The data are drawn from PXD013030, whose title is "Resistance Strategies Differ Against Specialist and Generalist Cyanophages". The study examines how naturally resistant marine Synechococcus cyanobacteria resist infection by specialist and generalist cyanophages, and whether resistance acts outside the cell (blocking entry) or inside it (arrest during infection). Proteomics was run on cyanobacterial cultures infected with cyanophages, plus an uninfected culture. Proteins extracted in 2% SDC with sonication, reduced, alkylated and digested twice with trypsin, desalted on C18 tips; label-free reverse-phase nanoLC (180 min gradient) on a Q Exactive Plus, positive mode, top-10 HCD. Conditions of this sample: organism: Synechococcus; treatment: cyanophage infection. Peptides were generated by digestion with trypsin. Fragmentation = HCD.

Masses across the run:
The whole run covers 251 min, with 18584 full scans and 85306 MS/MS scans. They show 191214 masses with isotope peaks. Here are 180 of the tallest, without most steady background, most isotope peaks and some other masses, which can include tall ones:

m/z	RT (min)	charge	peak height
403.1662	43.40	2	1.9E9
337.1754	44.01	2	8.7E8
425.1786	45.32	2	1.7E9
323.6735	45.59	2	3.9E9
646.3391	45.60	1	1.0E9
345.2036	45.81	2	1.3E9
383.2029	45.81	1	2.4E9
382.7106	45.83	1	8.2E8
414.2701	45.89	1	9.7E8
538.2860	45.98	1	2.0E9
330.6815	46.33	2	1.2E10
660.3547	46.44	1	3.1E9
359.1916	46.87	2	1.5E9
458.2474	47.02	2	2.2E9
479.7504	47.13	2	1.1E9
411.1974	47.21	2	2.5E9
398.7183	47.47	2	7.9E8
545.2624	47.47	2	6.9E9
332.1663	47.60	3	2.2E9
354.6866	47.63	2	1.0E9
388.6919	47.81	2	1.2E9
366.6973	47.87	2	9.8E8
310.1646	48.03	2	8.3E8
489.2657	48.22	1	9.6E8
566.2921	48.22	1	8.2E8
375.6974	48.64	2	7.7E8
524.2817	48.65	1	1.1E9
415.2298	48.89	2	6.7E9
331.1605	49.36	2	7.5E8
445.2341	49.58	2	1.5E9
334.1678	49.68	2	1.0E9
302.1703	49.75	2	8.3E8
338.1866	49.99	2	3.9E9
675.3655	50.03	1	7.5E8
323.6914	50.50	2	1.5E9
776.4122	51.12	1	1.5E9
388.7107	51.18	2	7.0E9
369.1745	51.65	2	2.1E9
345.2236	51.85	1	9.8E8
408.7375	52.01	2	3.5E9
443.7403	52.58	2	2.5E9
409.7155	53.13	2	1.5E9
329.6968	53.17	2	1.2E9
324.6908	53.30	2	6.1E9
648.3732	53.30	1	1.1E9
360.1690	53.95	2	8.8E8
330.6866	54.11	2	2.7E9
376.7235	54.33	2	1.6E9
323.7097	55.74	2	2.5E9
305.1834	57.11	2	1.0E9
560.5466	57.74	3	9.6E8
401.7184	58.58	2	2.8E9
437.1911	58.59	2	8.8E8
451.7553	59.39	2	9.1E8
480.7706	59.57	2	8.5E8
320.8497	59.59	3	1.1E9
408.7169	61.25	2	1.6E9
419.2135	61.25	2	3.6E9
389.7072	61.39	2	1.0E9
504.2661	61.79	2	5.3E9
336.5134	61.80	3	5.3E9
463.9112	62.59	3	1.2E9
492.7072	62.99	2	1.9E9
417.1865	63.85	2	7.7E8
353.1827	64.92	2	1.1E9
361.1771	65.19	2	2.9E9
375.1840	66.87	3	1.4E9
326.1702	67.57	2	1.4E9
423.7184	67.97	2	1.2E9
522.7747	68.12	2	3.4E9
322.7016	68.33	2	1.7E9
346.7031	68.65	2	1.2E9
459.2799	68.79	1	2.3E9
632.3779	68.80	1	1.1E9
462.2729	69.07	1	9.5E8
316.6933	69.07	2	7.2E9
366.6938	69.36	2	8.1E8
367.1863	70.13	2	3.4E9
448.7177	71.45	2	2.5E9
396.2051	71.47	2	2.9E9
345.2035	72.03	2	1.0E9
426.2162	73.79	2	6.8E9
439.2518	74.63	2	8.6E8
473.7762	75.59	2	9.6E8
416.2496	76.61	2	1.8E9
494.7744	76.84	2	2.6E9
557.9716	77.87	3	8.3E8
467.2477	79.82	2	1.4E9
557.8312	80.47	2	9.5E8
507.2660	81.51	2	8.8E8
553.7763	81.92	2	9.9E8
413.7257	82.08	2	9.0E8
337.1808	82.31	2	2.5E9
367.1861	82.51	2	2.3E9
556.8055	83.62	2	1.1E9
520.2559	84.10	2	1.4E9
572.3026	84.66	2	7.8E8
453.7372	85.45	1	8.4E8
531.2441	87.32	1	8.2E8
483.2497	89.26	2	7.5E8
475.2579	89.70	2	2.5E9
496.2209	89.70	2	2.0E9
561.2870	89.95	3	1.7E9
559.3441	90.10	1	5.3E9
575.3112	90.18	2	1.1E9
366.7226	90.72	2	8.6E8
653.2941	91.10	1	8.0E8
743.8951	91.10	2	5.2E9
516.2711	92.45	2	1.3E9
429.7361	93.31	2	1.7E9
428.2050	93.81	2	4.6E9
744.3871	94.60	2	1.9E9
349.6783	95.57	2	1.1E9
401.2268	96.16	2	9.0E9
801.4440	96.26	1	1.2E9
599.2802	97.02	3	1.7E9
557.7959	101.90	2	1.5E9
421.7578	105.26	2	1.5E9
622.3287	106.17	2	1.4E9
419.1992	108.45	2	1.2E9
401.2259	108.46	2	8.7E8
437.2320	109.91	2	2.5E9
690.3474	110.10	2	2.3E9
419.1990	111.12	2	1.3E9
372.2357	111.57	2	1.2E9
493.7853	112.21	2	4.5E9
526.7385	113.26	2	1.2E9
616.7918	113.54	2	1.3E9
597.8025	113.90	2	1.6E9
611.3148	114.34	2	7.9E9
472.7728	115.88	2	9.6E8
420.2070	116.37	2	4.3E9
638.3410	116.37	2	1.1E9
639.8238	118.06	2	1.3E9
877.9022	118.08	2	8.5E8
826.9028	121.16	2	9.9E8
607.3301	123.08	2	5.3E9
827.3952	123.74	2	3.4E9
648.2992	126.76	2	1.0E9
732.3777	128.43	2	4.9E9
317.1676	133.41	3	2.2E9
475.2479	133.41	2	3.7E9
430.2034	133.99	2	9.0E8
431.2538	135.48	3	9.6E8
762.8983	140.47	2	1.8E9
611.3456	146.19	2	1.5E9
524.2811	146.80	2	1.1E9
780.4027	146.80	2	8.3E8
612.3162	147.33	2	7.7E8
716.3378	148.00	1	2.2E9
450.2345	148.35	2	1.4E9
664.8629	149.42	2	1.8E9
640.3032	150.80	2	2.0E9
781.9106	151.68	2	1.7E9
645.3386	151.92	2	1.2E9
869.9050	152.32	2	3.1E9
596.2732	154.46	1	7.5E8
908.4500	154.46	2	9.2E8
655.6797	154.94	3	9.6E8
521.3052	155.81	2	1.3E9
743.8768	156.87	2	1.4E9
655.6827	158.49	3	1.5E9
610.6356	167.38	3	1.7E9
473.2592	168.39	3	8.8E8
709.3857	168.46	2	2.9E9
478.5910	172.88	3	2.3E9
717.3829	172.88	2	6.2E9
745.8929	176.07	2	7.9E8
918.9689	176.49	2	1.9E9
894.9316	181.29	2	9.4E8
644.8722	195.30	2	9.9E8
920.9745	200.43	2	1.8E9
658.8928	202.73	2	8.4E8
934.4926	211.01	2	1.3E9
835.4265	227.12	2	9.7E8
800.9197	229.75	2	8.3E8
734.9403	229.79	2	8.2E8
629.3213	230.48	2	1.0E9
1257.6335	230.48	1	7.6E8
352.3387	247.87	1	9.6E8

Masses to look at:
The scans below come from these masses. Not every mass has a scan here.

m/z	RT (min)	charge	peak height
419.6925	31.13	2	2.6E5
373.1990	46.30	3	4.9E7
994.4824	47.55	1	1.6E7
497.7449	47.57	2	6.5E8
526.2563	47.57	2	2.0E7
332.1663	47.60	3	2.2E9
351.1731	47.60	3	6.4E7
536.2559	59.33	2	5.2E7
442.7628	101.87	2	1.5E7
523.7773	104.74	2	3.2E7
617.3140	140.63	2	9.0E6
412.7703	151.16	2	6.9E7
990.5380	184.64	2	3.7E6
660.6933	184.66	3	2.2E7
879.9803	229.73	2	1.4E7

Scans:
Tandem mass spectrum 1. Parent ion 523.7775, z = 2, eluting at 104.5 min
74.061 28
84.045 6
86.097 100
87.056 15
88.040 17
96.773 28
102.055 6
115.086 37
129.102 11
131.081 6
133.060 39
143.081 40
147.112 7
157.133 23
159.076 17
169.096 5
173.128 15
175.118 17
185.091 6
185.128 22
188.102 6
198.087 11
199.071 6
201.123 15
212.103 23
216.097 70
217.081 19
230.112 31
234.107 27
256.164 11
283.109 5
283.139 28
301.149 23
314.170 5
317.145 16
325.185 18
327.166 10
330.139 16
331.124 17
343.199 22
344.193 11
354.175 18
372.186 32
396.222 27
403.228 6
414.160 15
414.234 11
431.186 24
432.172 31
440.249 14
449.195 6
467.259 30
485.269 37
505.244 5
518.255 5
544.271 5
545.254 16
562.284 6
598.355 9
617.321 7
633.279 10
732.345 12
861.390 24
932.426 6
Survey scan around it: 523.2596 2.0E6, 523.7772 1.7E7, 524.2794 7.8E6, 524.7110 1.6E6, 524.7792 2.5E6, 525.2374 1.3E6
Best hit: AASAALITNTN [0.99]
Peak identities: 74.06 -> T immonium | 86.10 -> L/I immonium | 87.06 -> N immonium | 115.09 -> a2 | 131.08 -> int(AS-CO) | 133.06 -> y1 | 143.08 -> b2 | 157.13 -> int(AL-CO) | 159.08 -> int(AS) | 185.13 -> int(AL) | 212.10 -> b3-H2O | 216.10 -> y2-H2O | 217.08 -> y2-NH3 | 230.11 -> b3 | 234.11 -> y2 | 256.16 -> int(AAL) | 283.14 -> b4-H2O | 301.15 -> b4 | 317.15 -> int(TNT) | 330.14 -> y3-H2O | 331.12 -> y3-NH3 | 343.20 -> int(SAAL) | 344.19 -> a5 | 354.18 -> b5-H2O | 372.19 -> b5 | 431.19 -> y4-H2O | 432.17 -> y4-NH3 | 449.20 -> y4 | 467.26 -> b6-H2O | 485.27 -> b6 | 544.27 -> y5-H2O | 545.25 -> y5-NH3 | 562.28 -> y5 | 598.36 -> b7

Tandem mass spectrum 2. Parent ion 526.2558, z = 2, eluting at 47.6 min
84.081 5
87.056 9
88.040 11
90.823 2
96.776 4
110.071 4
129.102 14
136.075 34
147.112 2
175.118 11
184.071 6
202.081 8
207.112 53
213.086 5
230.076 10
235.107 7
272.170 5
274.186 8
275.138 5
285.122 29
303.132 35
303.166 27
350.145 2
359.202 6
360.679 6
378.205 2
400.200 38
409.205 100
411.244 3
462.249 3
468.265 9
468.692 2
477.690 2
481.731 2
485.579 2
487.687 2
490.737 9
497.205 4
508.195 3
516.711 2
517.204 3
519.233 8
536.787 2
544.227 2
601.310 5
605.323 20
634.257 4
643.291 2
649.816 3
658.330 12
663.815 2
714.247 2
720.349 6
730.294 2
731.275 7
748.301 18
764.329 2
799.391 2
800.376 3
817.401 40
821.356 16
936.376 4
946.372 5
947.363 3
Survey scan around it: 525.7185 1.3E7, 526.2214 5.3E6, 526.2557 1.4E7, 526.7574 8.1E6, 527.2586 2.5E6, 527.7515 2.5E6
Best hit: AYPDHH[Carbamidomethyl]VR [0.55]; AYPDH[Carbamidomethyl]HVR [0.20]
Peak identities (first sequence): 88.04 -> D immonium | 110.07 -> H immonium | 136.08 -> Y immonium | 175.12 -> y1 | 207.11 -> a2 | 213.09 -> int(PD) | 235.11 -> b2 | 274.19 -> y2 | 303.17 -> y4++ | 350.15 -> int(PDH) | 360.68 -> y5++ | 400.20 -> y6-H2O++ | 409.21 -> y6++ | 468.27 -> y3 | 481.73 -> y7-H2O++ | 490.74 -> y7++ | 544.23 -> int(PDHH[Carbamidomethyl]) | 605.32 -> y4 | 643.29 -> int(PDHH[Carbamidomethyl]V) | 720.35 -> y5 | 799.39 -> y6-H2O | 800.38 -> y6-NH3 | 817.40 -> y6

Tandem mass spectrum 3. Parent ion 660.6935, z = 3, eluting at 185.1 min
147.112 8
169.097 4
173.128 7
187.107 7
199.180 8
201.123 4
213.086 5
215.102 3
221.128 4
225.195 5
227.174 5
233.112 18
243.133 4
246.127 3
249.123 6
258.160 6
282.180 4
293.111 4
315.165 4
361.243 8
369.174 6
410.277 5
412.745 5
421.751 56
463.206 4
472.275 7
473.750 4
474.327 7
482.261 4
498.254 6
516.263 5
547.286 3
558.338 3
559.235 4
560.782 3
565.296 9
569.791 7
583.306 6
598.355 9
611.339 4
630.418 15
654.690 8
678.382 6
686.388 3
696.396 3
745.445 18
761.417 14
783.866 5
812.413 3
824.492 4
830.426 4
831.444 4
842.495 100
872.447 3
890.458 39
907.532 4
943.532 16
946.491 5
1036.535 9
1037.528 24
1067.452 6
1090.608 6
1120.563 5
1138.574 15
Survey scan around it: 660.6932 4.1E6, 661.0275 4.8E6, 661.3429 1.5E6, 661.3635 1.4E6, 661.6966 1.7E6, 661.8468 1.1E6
Best hit: KPALSTYEFTPDGVLTIK [0.99]
Peak identities: 147.11 -> y1 | 169.10 -> int(PA) | 173.13 -> int(LS-CO) | 201.12 -> int(LS) | 213.09 -> int(PD) | 221.13 -> int(FT-CO) | 249.12 -> int(FT) | 282.18 -> int(PAL) | 293.11 -> int(YE) | 361.24 -> y3 | 369.17 -> int(PDGV) | 410.28 -> b4 | 412.75 -> y8-H2O++ | 421.75 -> y8++ | 472.28 -> y9++ | 474.33 -> y4 | 482.26 -> int(PDGVL) | 560.78 -> b10-H2O++ | 569.79 -> b10++ | 583.31 -> int(PDGVLT) | 598.36 -> b6 | 630.42 -> y6 | 654.69 -> precursor-H2O+++ | 745.45 -> y7 | 761.42 -> b7 | 824.49 -> y8-H2O | 842.50 -> y8 | 872.45 -> b8-H2O | 890.46 -> b8 | 1037.53 -> b9 | 1090.61 -> y10 | 1120.56 -> b10-H2O | 1138.57 -> b10

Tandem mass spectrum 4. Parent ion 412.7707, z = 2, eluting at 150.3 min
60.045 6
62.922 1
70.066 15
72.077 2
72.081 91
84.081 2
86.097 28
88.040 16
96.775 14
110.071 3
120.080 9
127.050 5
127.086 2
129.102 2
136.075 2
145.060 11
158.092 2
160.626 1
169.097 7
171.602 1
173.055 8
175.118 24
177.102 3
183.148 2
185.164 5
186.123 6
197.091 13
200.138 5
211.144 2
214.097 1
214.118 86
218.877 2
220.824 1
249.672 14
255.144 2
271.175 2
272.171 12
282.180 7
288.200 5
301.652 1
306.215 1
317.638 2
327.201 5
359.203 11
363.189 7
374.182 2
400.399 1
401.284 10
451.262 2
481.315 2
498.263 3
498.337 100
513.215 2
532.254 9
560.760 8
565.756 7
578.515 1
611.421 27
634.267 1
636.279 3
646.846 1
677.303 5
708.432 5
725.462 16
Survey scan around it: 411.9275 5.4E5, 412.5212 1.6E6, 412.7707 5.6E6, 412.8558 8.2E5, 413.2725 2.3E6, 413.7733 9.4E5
Best hit: no confident match

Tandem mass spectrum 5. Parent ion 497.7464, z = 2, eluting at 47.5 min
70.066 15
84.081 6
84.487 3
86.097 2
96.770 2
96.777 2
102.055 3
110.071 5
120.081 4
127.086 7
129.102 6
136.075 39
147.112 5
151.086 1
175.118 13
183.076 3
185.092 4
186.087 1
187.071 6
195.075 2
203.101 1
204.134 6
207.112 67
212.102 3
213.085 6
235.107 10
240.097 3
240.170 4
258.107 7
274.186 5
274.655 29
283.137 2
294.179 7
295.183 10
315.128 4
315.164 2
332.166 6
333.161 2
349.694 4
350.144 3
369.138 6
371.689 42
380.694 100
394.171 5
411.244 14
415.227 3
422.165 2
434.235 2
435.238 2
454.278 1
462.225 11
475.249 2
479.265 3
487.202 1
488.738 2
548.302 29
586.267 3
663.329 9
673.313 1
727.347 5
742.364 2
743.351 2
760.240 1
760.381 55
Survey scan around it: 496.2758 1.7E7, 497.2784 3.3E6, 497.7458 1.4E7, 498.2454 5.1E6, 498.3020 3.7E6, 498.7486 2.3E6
Best hit: AYPDHHVR [0.99]
Peak identities: 70.07 -> P immonium | 110.07 -> H immonium | 136.08 -> Y immonium | 175.12 -> y1 | 185.09 -> int(PD-CO) | 207.11 -> a2 | 213.09 -> int(PD) | 235.11 -> b2 | 274.19 -> y2 | 274.66 -> y4++ | 350.14 -> int(PDH) | 371.69 -> y6-H2O++ | 380.69 -> y6++ | 411.24 -> y3 | 462.23 -> y7++ | 487.20 -> int(PDHH) | 488.74 -> precursor-H2O++ | 548.30 -> y4 | 586.27 -> int(PDHHV) | 663.33 -> y5 | 742.36 -> y6-H2O | 743.35 -> y6-NH3 | 760.38 -> y6

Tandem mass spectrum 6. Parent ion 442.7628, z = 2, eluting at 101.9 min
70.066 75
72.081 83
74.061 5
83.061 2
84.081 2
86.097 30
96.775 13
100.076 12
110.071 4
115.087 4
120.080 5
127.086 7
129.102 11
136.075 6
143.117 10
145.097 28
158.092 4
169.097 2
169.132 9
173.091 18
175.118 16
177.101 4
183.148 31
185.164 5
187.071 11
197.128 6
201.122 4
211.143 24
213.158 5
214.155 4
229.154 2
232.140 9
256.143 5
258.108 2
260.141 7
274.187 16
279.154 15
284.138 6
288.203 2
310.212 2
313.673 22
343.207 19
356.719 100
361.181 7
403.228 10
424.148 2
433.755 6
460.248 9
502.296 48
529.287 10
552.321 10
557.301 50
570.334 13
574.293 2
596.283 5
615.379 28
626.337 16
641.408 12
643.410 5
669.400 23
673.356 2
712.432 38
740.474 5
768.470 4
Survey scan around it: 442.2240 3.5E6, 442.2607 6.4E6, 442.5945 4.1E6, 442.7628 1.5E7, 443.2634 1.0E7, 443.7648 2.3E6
Best hit: ATPLVEVR [0.99]
Peak identities: 70.07 -> P immonium | 72.08 -> V immonium | 74.06 -> T immonium | 86.10 -> L/I immonium | 145.10 -> a2 | 158.09 -> y1-NH3 | 173.09 -> b2 | 175.12 -> y1 | 183.15 -> int(PL-CO) | 185.16 -> int(LV-CO) | 211.14 -> int(PL) | 213.16 -> int(LV) | 274.19 -> y2 | 310.21 -> int(PLV) | 356.72 -> y6++ | 403.23 -> y3 | 433.76 -> precursor-H2O++ | 502.30 -> y4 | 615.38 -> y5 | 712.43 -> y6

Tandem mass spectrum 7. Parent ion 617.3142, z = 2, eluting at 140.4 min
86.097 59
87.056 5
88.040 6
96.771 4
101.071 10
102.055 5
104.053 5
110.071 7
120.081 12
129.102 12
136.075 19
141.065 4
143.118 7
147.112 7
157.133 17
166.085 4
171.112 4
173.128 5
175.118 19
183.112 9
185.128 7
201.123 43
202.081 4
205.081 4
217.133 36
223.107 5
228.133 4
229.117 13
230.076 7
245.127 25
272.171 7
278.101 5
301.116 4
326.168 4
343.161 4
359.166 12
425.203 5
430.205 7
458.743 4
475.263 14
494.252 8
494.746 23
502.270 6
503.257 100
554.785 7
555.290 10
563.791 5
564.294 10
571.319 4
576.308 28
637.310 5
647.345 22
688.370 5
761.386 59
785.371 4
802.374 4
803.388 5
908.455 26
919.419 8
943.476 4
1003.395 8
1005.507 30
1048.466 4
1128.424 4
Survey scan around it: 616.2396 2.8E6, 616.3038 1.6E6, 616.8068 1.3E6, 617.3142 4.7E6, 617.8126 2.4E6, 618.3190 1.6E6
Best hit: DLPFNATSVNR [0.99]
Peak identities: 86.10 -> L/I immonium | 87.06 -> N immonium | 88.04 -> a1 | 120.08 -> F immonium | 175.12 -> y1 | 201.12 -> a2 | 217.13 -> int(PF-CO) | 229.12 -> b2 | 245.13 -> int(PF) | 326.17 -> b3 | 430.21 -> int(PFNA) | 475.26 -> y4 | 494.25 -> y9-H2O++ | 494.75 -> y9-NH3++ | 503.26 -> y9++ | 576.31 -> y5 | 647.35 -> y6 | 761.39 -> y7 | 908.46 -> y8 | 1005.51 -> y9

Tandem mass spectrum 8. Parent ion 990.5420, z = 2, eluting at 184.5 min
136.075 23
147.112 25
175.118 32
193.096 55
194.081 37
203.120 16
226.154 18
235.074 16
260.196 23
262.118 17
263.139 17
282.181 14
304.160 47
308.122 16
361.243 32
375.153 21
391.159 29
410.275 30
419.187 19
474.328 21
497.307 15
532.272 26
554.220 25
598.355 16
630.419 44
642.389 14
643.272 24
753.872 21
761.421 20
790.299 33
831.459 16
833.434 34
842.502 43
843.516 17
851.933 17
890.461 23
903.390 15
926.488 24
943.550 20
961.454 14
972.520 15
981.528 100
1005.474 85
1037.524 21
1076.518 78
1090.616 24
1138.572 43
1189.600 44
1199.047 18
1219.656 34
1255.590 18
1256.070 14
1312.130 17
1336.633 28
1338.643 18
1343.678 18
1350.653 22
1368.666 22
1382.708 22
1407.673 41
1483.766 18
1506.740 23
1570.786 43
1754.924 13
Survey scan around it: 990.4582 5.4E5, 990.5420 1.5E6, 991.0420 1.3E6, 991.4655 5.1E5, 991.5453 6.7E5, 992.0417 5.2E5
The same neutral mass as scan 3, in a different charge state. Shared peaks include scan 3's b9, b10, y1, y3, y4, y6, y8 and y10.
Best hit: KPALSTYEFTPDGVLTIK [0.90]
Peak identities: 136.08 -> Y immonium | 147.11 -> y1 | 226.15 -> b2 | 260.20 -> y2 | 282.18 -> int(PAL) | 361.24 -> y3 | 410.28 -> b4 | 474.33 -> y4 | 497.31 -> b5 | 598.36 -> b6 | 630.42 -> y6 | 753.87 -> b14++ | 761.42 -> b7 | 833.43 -> y15-H2O++ | 842.50 -> y8 | 851.93 -> b16-H2O++ | 890.46 -> b8 | 926.49 -> y17++ | 943.55 -> y9 | 981.53 -> precursor-H2O++ | 1037.52 -> b9 | 1090.62 -> y10 | 1138.57 -> b10 | 1219.66 -> y11 | 1350.65 -> b12 | 1382.71 -> y12 | 1407.67 -> b13 | 1483.77 -> y13 | 1506.74 -> b14 | 1570.79 -> y14 | 1754.92 -> y16

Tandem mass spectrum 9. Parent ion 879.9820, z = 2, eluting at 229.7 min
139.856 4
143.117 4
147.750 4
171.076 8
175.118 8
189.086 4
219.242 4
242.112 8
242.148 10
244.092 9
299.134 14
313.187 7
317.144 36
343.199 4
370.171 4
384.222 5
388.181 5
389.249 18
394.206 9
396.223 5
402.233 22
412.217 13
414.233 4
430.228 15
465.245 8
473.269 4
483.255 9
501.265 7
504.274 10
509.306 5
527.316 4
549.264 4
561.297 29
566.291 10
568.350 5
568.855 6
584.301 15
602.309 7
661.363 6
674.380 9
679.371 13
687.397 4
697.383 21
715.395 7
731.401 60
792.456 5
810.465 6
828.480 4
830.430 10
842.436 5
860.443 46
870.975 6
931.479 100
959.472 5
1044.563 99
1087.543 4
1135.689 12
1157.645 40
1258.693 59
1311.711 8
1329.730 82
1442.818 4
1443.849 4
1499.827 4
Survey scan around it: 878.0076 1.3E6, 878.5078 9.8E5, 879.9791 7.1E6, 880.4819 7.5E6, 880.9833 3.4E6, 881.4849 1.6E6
Best hit: STAGIATLLAEGLGDTLR [0.99]
Peak identities: 171.08 -> b2-H2O | 175.12 -> y1 | 189.09 -> b2 | 242.11 -> b3-H2O | 242.15 -> int(AGI) | 299.13 -> b4-H2O | 313.19 -> int(AGIA) | 317.14 -> b4 | 343.20 -> int(TAGI) | 389.25 -> y3 | 402.23 -> a5 | 412.22 -> b5-H2O | 430.23 -> b5 | 473.27 -> a6 | 483.26 -> b6-H2O | 501.27 -> b6 | 504.27 -> y4 | 561.30 -> y5 | 584.30 -> b7-H2O | 602.31 -> b7 | 674.38 -> y6 | 687.40 -> a8 | 697.38 -> b8-H2O | 715.40 -> b8 | 731.40 -> y7 | 810.47 -> b9-H2O | 828.48 -> b9 | 842.44 -> y8-H2O | 860.44 -> y8 | 870.98 -> precursor-H2O++ | 931.48 -> y9 | 1044.56 -> y10 | 1157.65 -> y11 | 1258.69 -> y12 | 1311.71 -> y13-H2O | 1329.73 -> y13 | 1442.82 -> y14 | 1499.83 -> y15

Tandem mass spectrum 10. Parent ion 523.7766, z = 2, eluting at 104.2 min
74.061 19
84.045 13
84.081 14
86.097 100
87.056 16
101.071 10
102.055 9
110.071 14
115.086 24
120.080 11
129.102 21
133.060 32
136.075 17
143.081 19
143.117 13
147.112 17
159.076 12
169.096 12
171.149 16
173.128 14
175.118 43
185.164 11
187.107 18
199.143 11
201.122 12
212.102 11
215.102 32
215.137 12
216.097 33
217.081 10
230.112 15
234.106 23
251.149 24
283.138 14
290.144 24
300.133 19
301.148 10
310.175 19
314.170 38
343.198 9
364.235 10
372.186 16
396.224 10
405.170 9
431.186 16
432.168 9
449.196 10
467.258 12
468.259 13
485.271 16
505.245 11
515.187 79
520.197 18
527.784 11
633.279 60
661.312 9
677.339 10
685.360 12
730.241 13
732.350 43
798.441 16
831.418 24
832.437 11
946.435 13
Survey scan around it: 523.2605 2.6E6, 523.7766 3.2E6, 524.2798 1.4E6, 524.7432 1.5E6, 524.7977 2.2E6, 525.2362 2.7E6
The same precursor as scan 1 and at about the same time. Recurring here: that scan's b2, b3, b4, b5, b6, y1, y2 and y4.
Best hit: AASAALITNTN [0.99]
Peak identities: 74.06 -> T immonium | 86.10 -> L/I immonium | 87.06 -> N immonium | 115.09 -> a2 | 133.06 -> y1 | 143.08 -> b2 | 212.10 -> b3-H2O | 216.10 -> y2-H2O | 217.08 -> y2-NH3 | 230.11 -> b3 | 234.11 -> y2 | 283.14 -> b4-H2O | 301.15 -> b4 | 343.20 -> int(SAAL) | 372.19 -> b5 | 431.19 -> y4-H2O | 432.17 -> y4-NH3 | 449.20 -> y4 | 467.26 -> b6-H2O | 485.27 -> b6

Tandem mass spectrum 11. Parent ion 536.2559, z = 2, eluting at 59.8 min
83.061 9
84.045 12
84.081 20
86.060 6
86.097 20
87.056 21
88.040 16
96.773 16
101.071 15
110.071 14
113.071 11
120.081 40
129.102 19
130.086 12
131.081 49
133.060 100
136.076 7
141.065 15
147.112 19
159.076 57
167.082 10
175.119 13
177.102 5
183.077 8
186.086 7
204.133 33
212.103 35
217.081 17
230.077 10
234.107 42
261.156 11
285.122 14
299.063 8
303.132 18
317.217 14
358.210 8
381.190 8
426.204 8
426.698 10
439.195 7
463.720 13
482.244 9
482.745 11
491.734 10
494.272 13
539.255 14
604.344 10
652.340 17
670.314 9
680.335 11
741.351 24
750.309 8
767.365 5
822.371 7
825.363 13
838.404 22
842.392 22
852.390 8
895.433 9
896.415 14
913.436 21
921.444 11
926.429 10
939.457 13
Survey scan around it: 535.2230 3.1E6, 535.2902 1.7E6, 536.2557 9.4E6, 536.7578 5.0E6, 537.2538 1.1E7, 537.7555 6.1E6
Best hit: ASATAHIGETN [0.99]
Peak identities: 84.05 -> E-H2O immonium | 86.10 -> L/I immonium | 87.06 -> N immonium | 110.07 -> H immonium | 131.08 -> a2 | 133.06 -> y1 | 141.07 -> b2-H2O | 159.08 -> b2 | 212.10 -> b3-H2O | 217.08 -> y2-NH3 | 234.11 -> y2 | 381.19 -> int(ATAH) | 491.73 -> y10-H2O++ | 539.26 -> b6 | 652.34 -> b7 | 670.31 -> y6 | 741.35 -> y7 | 838.40 -> b9 | 842.39 -> y8 | 896.42 -> y9-NH3 | 913.44 -> y9 | 921.44 -> b10-H2O | 939.46 -> b10

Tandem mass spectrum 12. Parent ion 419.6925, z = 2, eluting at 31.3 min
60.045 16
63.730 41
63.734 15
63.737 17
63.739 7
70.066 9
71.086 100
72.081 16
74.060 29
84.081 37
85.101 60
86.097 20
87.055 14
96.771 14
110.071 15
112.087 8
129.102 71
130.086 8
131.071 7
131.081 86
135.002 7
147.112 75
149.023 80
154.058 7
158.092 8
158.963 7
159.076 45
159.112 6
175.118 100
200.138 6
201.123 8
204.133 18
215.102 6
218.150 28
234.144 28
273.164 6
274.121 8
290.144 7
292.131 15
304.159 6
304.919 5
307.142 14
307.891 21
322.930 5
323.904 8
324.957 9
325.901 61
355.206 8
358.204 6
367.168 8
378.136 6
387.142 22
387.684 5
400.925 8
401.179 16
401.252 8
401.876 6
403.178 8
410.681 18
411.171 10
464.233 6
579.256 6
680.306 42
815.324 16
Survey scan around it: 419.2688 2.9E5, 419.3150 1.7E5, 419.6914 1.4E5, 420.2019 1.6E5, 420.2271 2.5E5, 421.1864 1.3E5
Best hit: SATDETSK [0.98]
Peak identities: 60.05 -> a1 | 74.06 -> T immonium | 84.08 -> K-NH3 immonium | 129.10 -> y1-H2O | 130.09 -> y1-NH3 | 131.08 -> a2 | 147.11 -> y1 | 159.08 -> b2 | 234.14 -> y2 | 367.17 -> y7-H2O++ | 464.23 -> y4 | 579.26 -> y5 | 680.31 -> y6

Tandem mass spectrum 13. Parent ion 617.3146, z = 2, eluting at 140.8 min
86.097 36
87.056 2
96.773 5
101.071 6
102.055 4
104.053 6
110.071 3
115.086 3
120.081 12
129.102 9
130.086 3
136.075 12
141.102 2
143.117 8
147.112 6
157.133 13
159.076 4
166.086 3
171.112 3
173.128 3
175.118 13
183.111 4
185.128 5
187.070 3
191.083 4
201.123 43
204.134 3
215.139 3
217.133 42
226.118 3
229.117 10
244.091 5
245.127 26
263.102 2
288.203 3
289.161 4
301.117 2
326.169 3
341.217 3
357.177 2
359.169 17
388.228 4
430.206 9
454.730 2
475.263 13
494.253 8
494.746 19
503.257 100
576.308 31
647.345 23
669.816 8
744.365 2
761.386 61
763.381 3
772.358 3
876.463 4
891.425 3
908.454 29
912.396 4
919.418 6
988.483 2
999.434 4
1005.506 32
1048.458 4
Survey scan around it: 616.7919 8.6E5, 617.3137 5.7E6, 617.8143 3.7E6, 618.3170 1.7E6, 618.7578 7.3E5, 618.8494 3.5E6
Same precursor as scan 7 and at about the same time. The peaks in common include that scan's y1, y4, y5, y6, y7, y8, y9 and y9++.
Best hit: DLPFNATSVNR [0.99]
Peak identities: 86.10 -> L/I immonium | 87.06 -> N immonium | 120.08 -> F immonium | 175.12 -> y1 | 201.12 -> a2 | 217.13 -> int(PF-CO) | 229.12 -> b2 | 245.13 -> int(PF) | 289.16 -> y2 | 326.17 -> b3 | 359.17 -> int(PFN) | 388.23 -> y3 | 430.21 -> int(PFNA) | 454.73 -> y8++ | 475.26 -> y4 | 494.25 -> y9-H2O++ | 494.75 -> y9-NH3++ | 503.26 -> y9++ | 576.31 -> y5 | 647.35 -> y6 | 744.37 -> y7-NH3 | 761.39 -> y7 | 891.43 -> y8-NH3 | 908.45 -> y8 | 988.48 -> y9-NH3 | 1005.51 -> y9

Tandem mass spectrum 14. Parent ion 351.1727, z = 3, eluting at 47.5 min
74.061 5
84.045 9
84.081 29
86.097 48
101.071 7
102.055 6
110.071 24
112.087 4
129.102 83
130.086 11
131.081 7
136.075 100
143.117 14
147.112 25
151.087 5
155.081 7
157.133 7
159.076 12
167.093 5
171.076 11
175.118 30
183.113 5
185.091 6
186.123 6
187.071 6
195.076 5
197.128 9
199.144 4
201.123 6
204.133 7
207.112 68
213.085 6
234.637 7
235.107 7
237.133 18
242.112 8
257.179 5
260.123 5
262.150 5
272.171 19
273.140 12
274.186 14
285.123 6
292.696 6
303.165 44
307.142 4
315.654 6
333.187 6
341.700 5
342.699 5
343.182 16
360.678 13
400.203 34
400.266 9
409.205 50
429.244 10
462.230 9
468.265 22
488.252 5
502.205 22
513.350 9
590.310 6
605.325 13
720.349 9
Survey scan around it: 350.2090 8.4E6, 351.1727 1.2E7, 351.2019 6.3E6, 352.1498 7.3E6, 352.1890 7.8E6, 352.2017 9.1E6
Against scan 5, the neutral mass is about 57.02 Da heavier. Shared peaks include that scan's b2, y1 and y2. Shifted by that mass, divided by the ion's charge: scan 5's y3 to 468.27, y4 to 605.33, y4++ to 303.17, y5 to 720.35, y6++ to 409.21.
Best hit: AYPDHH[Carbamidomethyl]VR [0.90]
Peak identities: 110.07 -> H immonium | 112.09 -> R-NH3 immonium | 136.08 -> Y immonium | 175.12 -> y1 | 185.09 -> int(PD-CO) | 207.11 -> a2 | 213.09 -> int(PD) | 234.64 -> y3++ | 235.11 -> b2 | 273.14 -> y6+++ | 274.19 -> y2 | 303.17 -> y4++ | 360.68 -> y5++ | 400.20 -> y6-H2O++ | 409.21 -> y6++ | 468.27 -> y3 | 605.33 -> y4 | 720.35 -> y5

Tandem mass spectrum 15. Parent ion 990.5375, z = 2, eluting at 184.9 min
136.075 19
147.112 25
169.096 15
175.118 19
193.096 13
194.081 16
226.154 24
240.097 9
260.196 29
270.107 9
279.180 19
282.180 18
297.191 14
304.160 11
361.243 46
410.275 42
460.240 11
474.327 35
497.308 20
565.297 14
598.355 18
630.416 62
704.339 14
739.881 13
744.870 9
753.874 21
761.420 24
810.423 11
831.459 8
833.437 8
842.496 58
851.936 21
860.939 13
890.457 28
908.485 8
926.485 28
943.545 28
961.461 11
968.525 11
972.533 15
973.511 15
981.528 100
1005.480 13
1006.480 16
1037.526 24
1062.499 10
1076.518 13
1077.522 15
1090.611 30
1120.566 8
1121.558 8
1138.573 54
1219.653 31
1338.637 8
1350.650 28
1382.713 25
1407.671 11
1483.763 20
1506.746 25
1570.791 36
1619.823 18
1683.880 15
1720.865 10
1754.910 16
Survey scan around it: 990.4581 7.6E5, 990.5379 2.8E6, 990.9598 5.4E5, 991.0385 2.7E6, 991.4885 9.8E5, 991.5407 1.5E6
Same neutral mass as scan 3, in a different charge state and at about the same time. Shared peaks include scan 3's b9, b10, y1, y3, y4, y6, y8 and y10.
Best hit: KPALSTYEFTPDGVLTIK [0.99]
Peak identities: 136.08 -> Y immonium | 147.11 -> y1 | 169.10 -> int(PA) | 226.15 -> b2 | 260.20 -> y2 | 270.11 -> int(PDG) | 279.18 -> b3-H2O | 282.18 -> int(PAL) | 297.19 -> b3 | 361.24 -> y3 | 410.28 -> b4 | 474.33 -> y4 | 497.31 -> b5 | 598.36 -> b6 | 630.42 -> y6 | 704.34 -> b13++ | 744.87 -> b14-H2O++ | 753.87 -> b14++ | 761.42 -> b7 | 810.42 -> b15++ | 833.44 -> y15-H2O++ | 842.50 -> y8 | 851.94 -> b16-H2O++ | 860.94 -> b16++ | 890.46 -> b8 | 926.49 -> y17++ | 943.55 -> y9 | 981.53 -> precursor-H2O++ | 1037.53 -> b9 | 1090.61 -> y10 | 1120.57 -> b10-H2O | 1138.57 -> b10 | 1219.65 -> y11 | 1350.65 -> b12 | 1382.71 -> y12 | 1407.67 -> b13 | 1483.76 -> y13 | 1506.75 -> b14 | 1570.79 -> y14 | 1619.82 -> b15 | 1683.88 -> y15 | 1720.87 -> b16 | 1754.91 -> y16

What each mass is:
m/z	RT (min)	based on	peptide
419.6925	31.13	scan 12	SATDETSK
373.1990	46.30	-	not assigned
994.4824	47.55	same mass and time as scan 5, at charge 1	AYPDHHVR
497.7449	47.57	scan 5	AYPDHHVR
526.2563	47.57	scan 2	AYPDHH[Carbamidomethyl]VR (uncertain)
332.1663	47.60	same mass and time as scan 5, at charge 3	AYPDHHVR
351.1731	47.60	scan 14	AYPDHH[Carbamidomethyl]VR
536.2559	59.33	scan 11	ASATAHIGETN
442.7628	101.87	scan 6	ATPLVEVR
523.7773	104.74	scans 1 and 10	AASAALITNTN
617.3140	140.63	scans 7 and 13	DLPFNATSVNR
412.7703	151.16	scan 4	not assigned
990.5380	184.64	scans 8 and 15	KPALSTYEFTPDGVLTIK
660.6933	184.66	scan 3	KPALSTYEFTPDGVLTIK
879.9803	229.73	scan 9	STAGIATLLAEGLGDTLR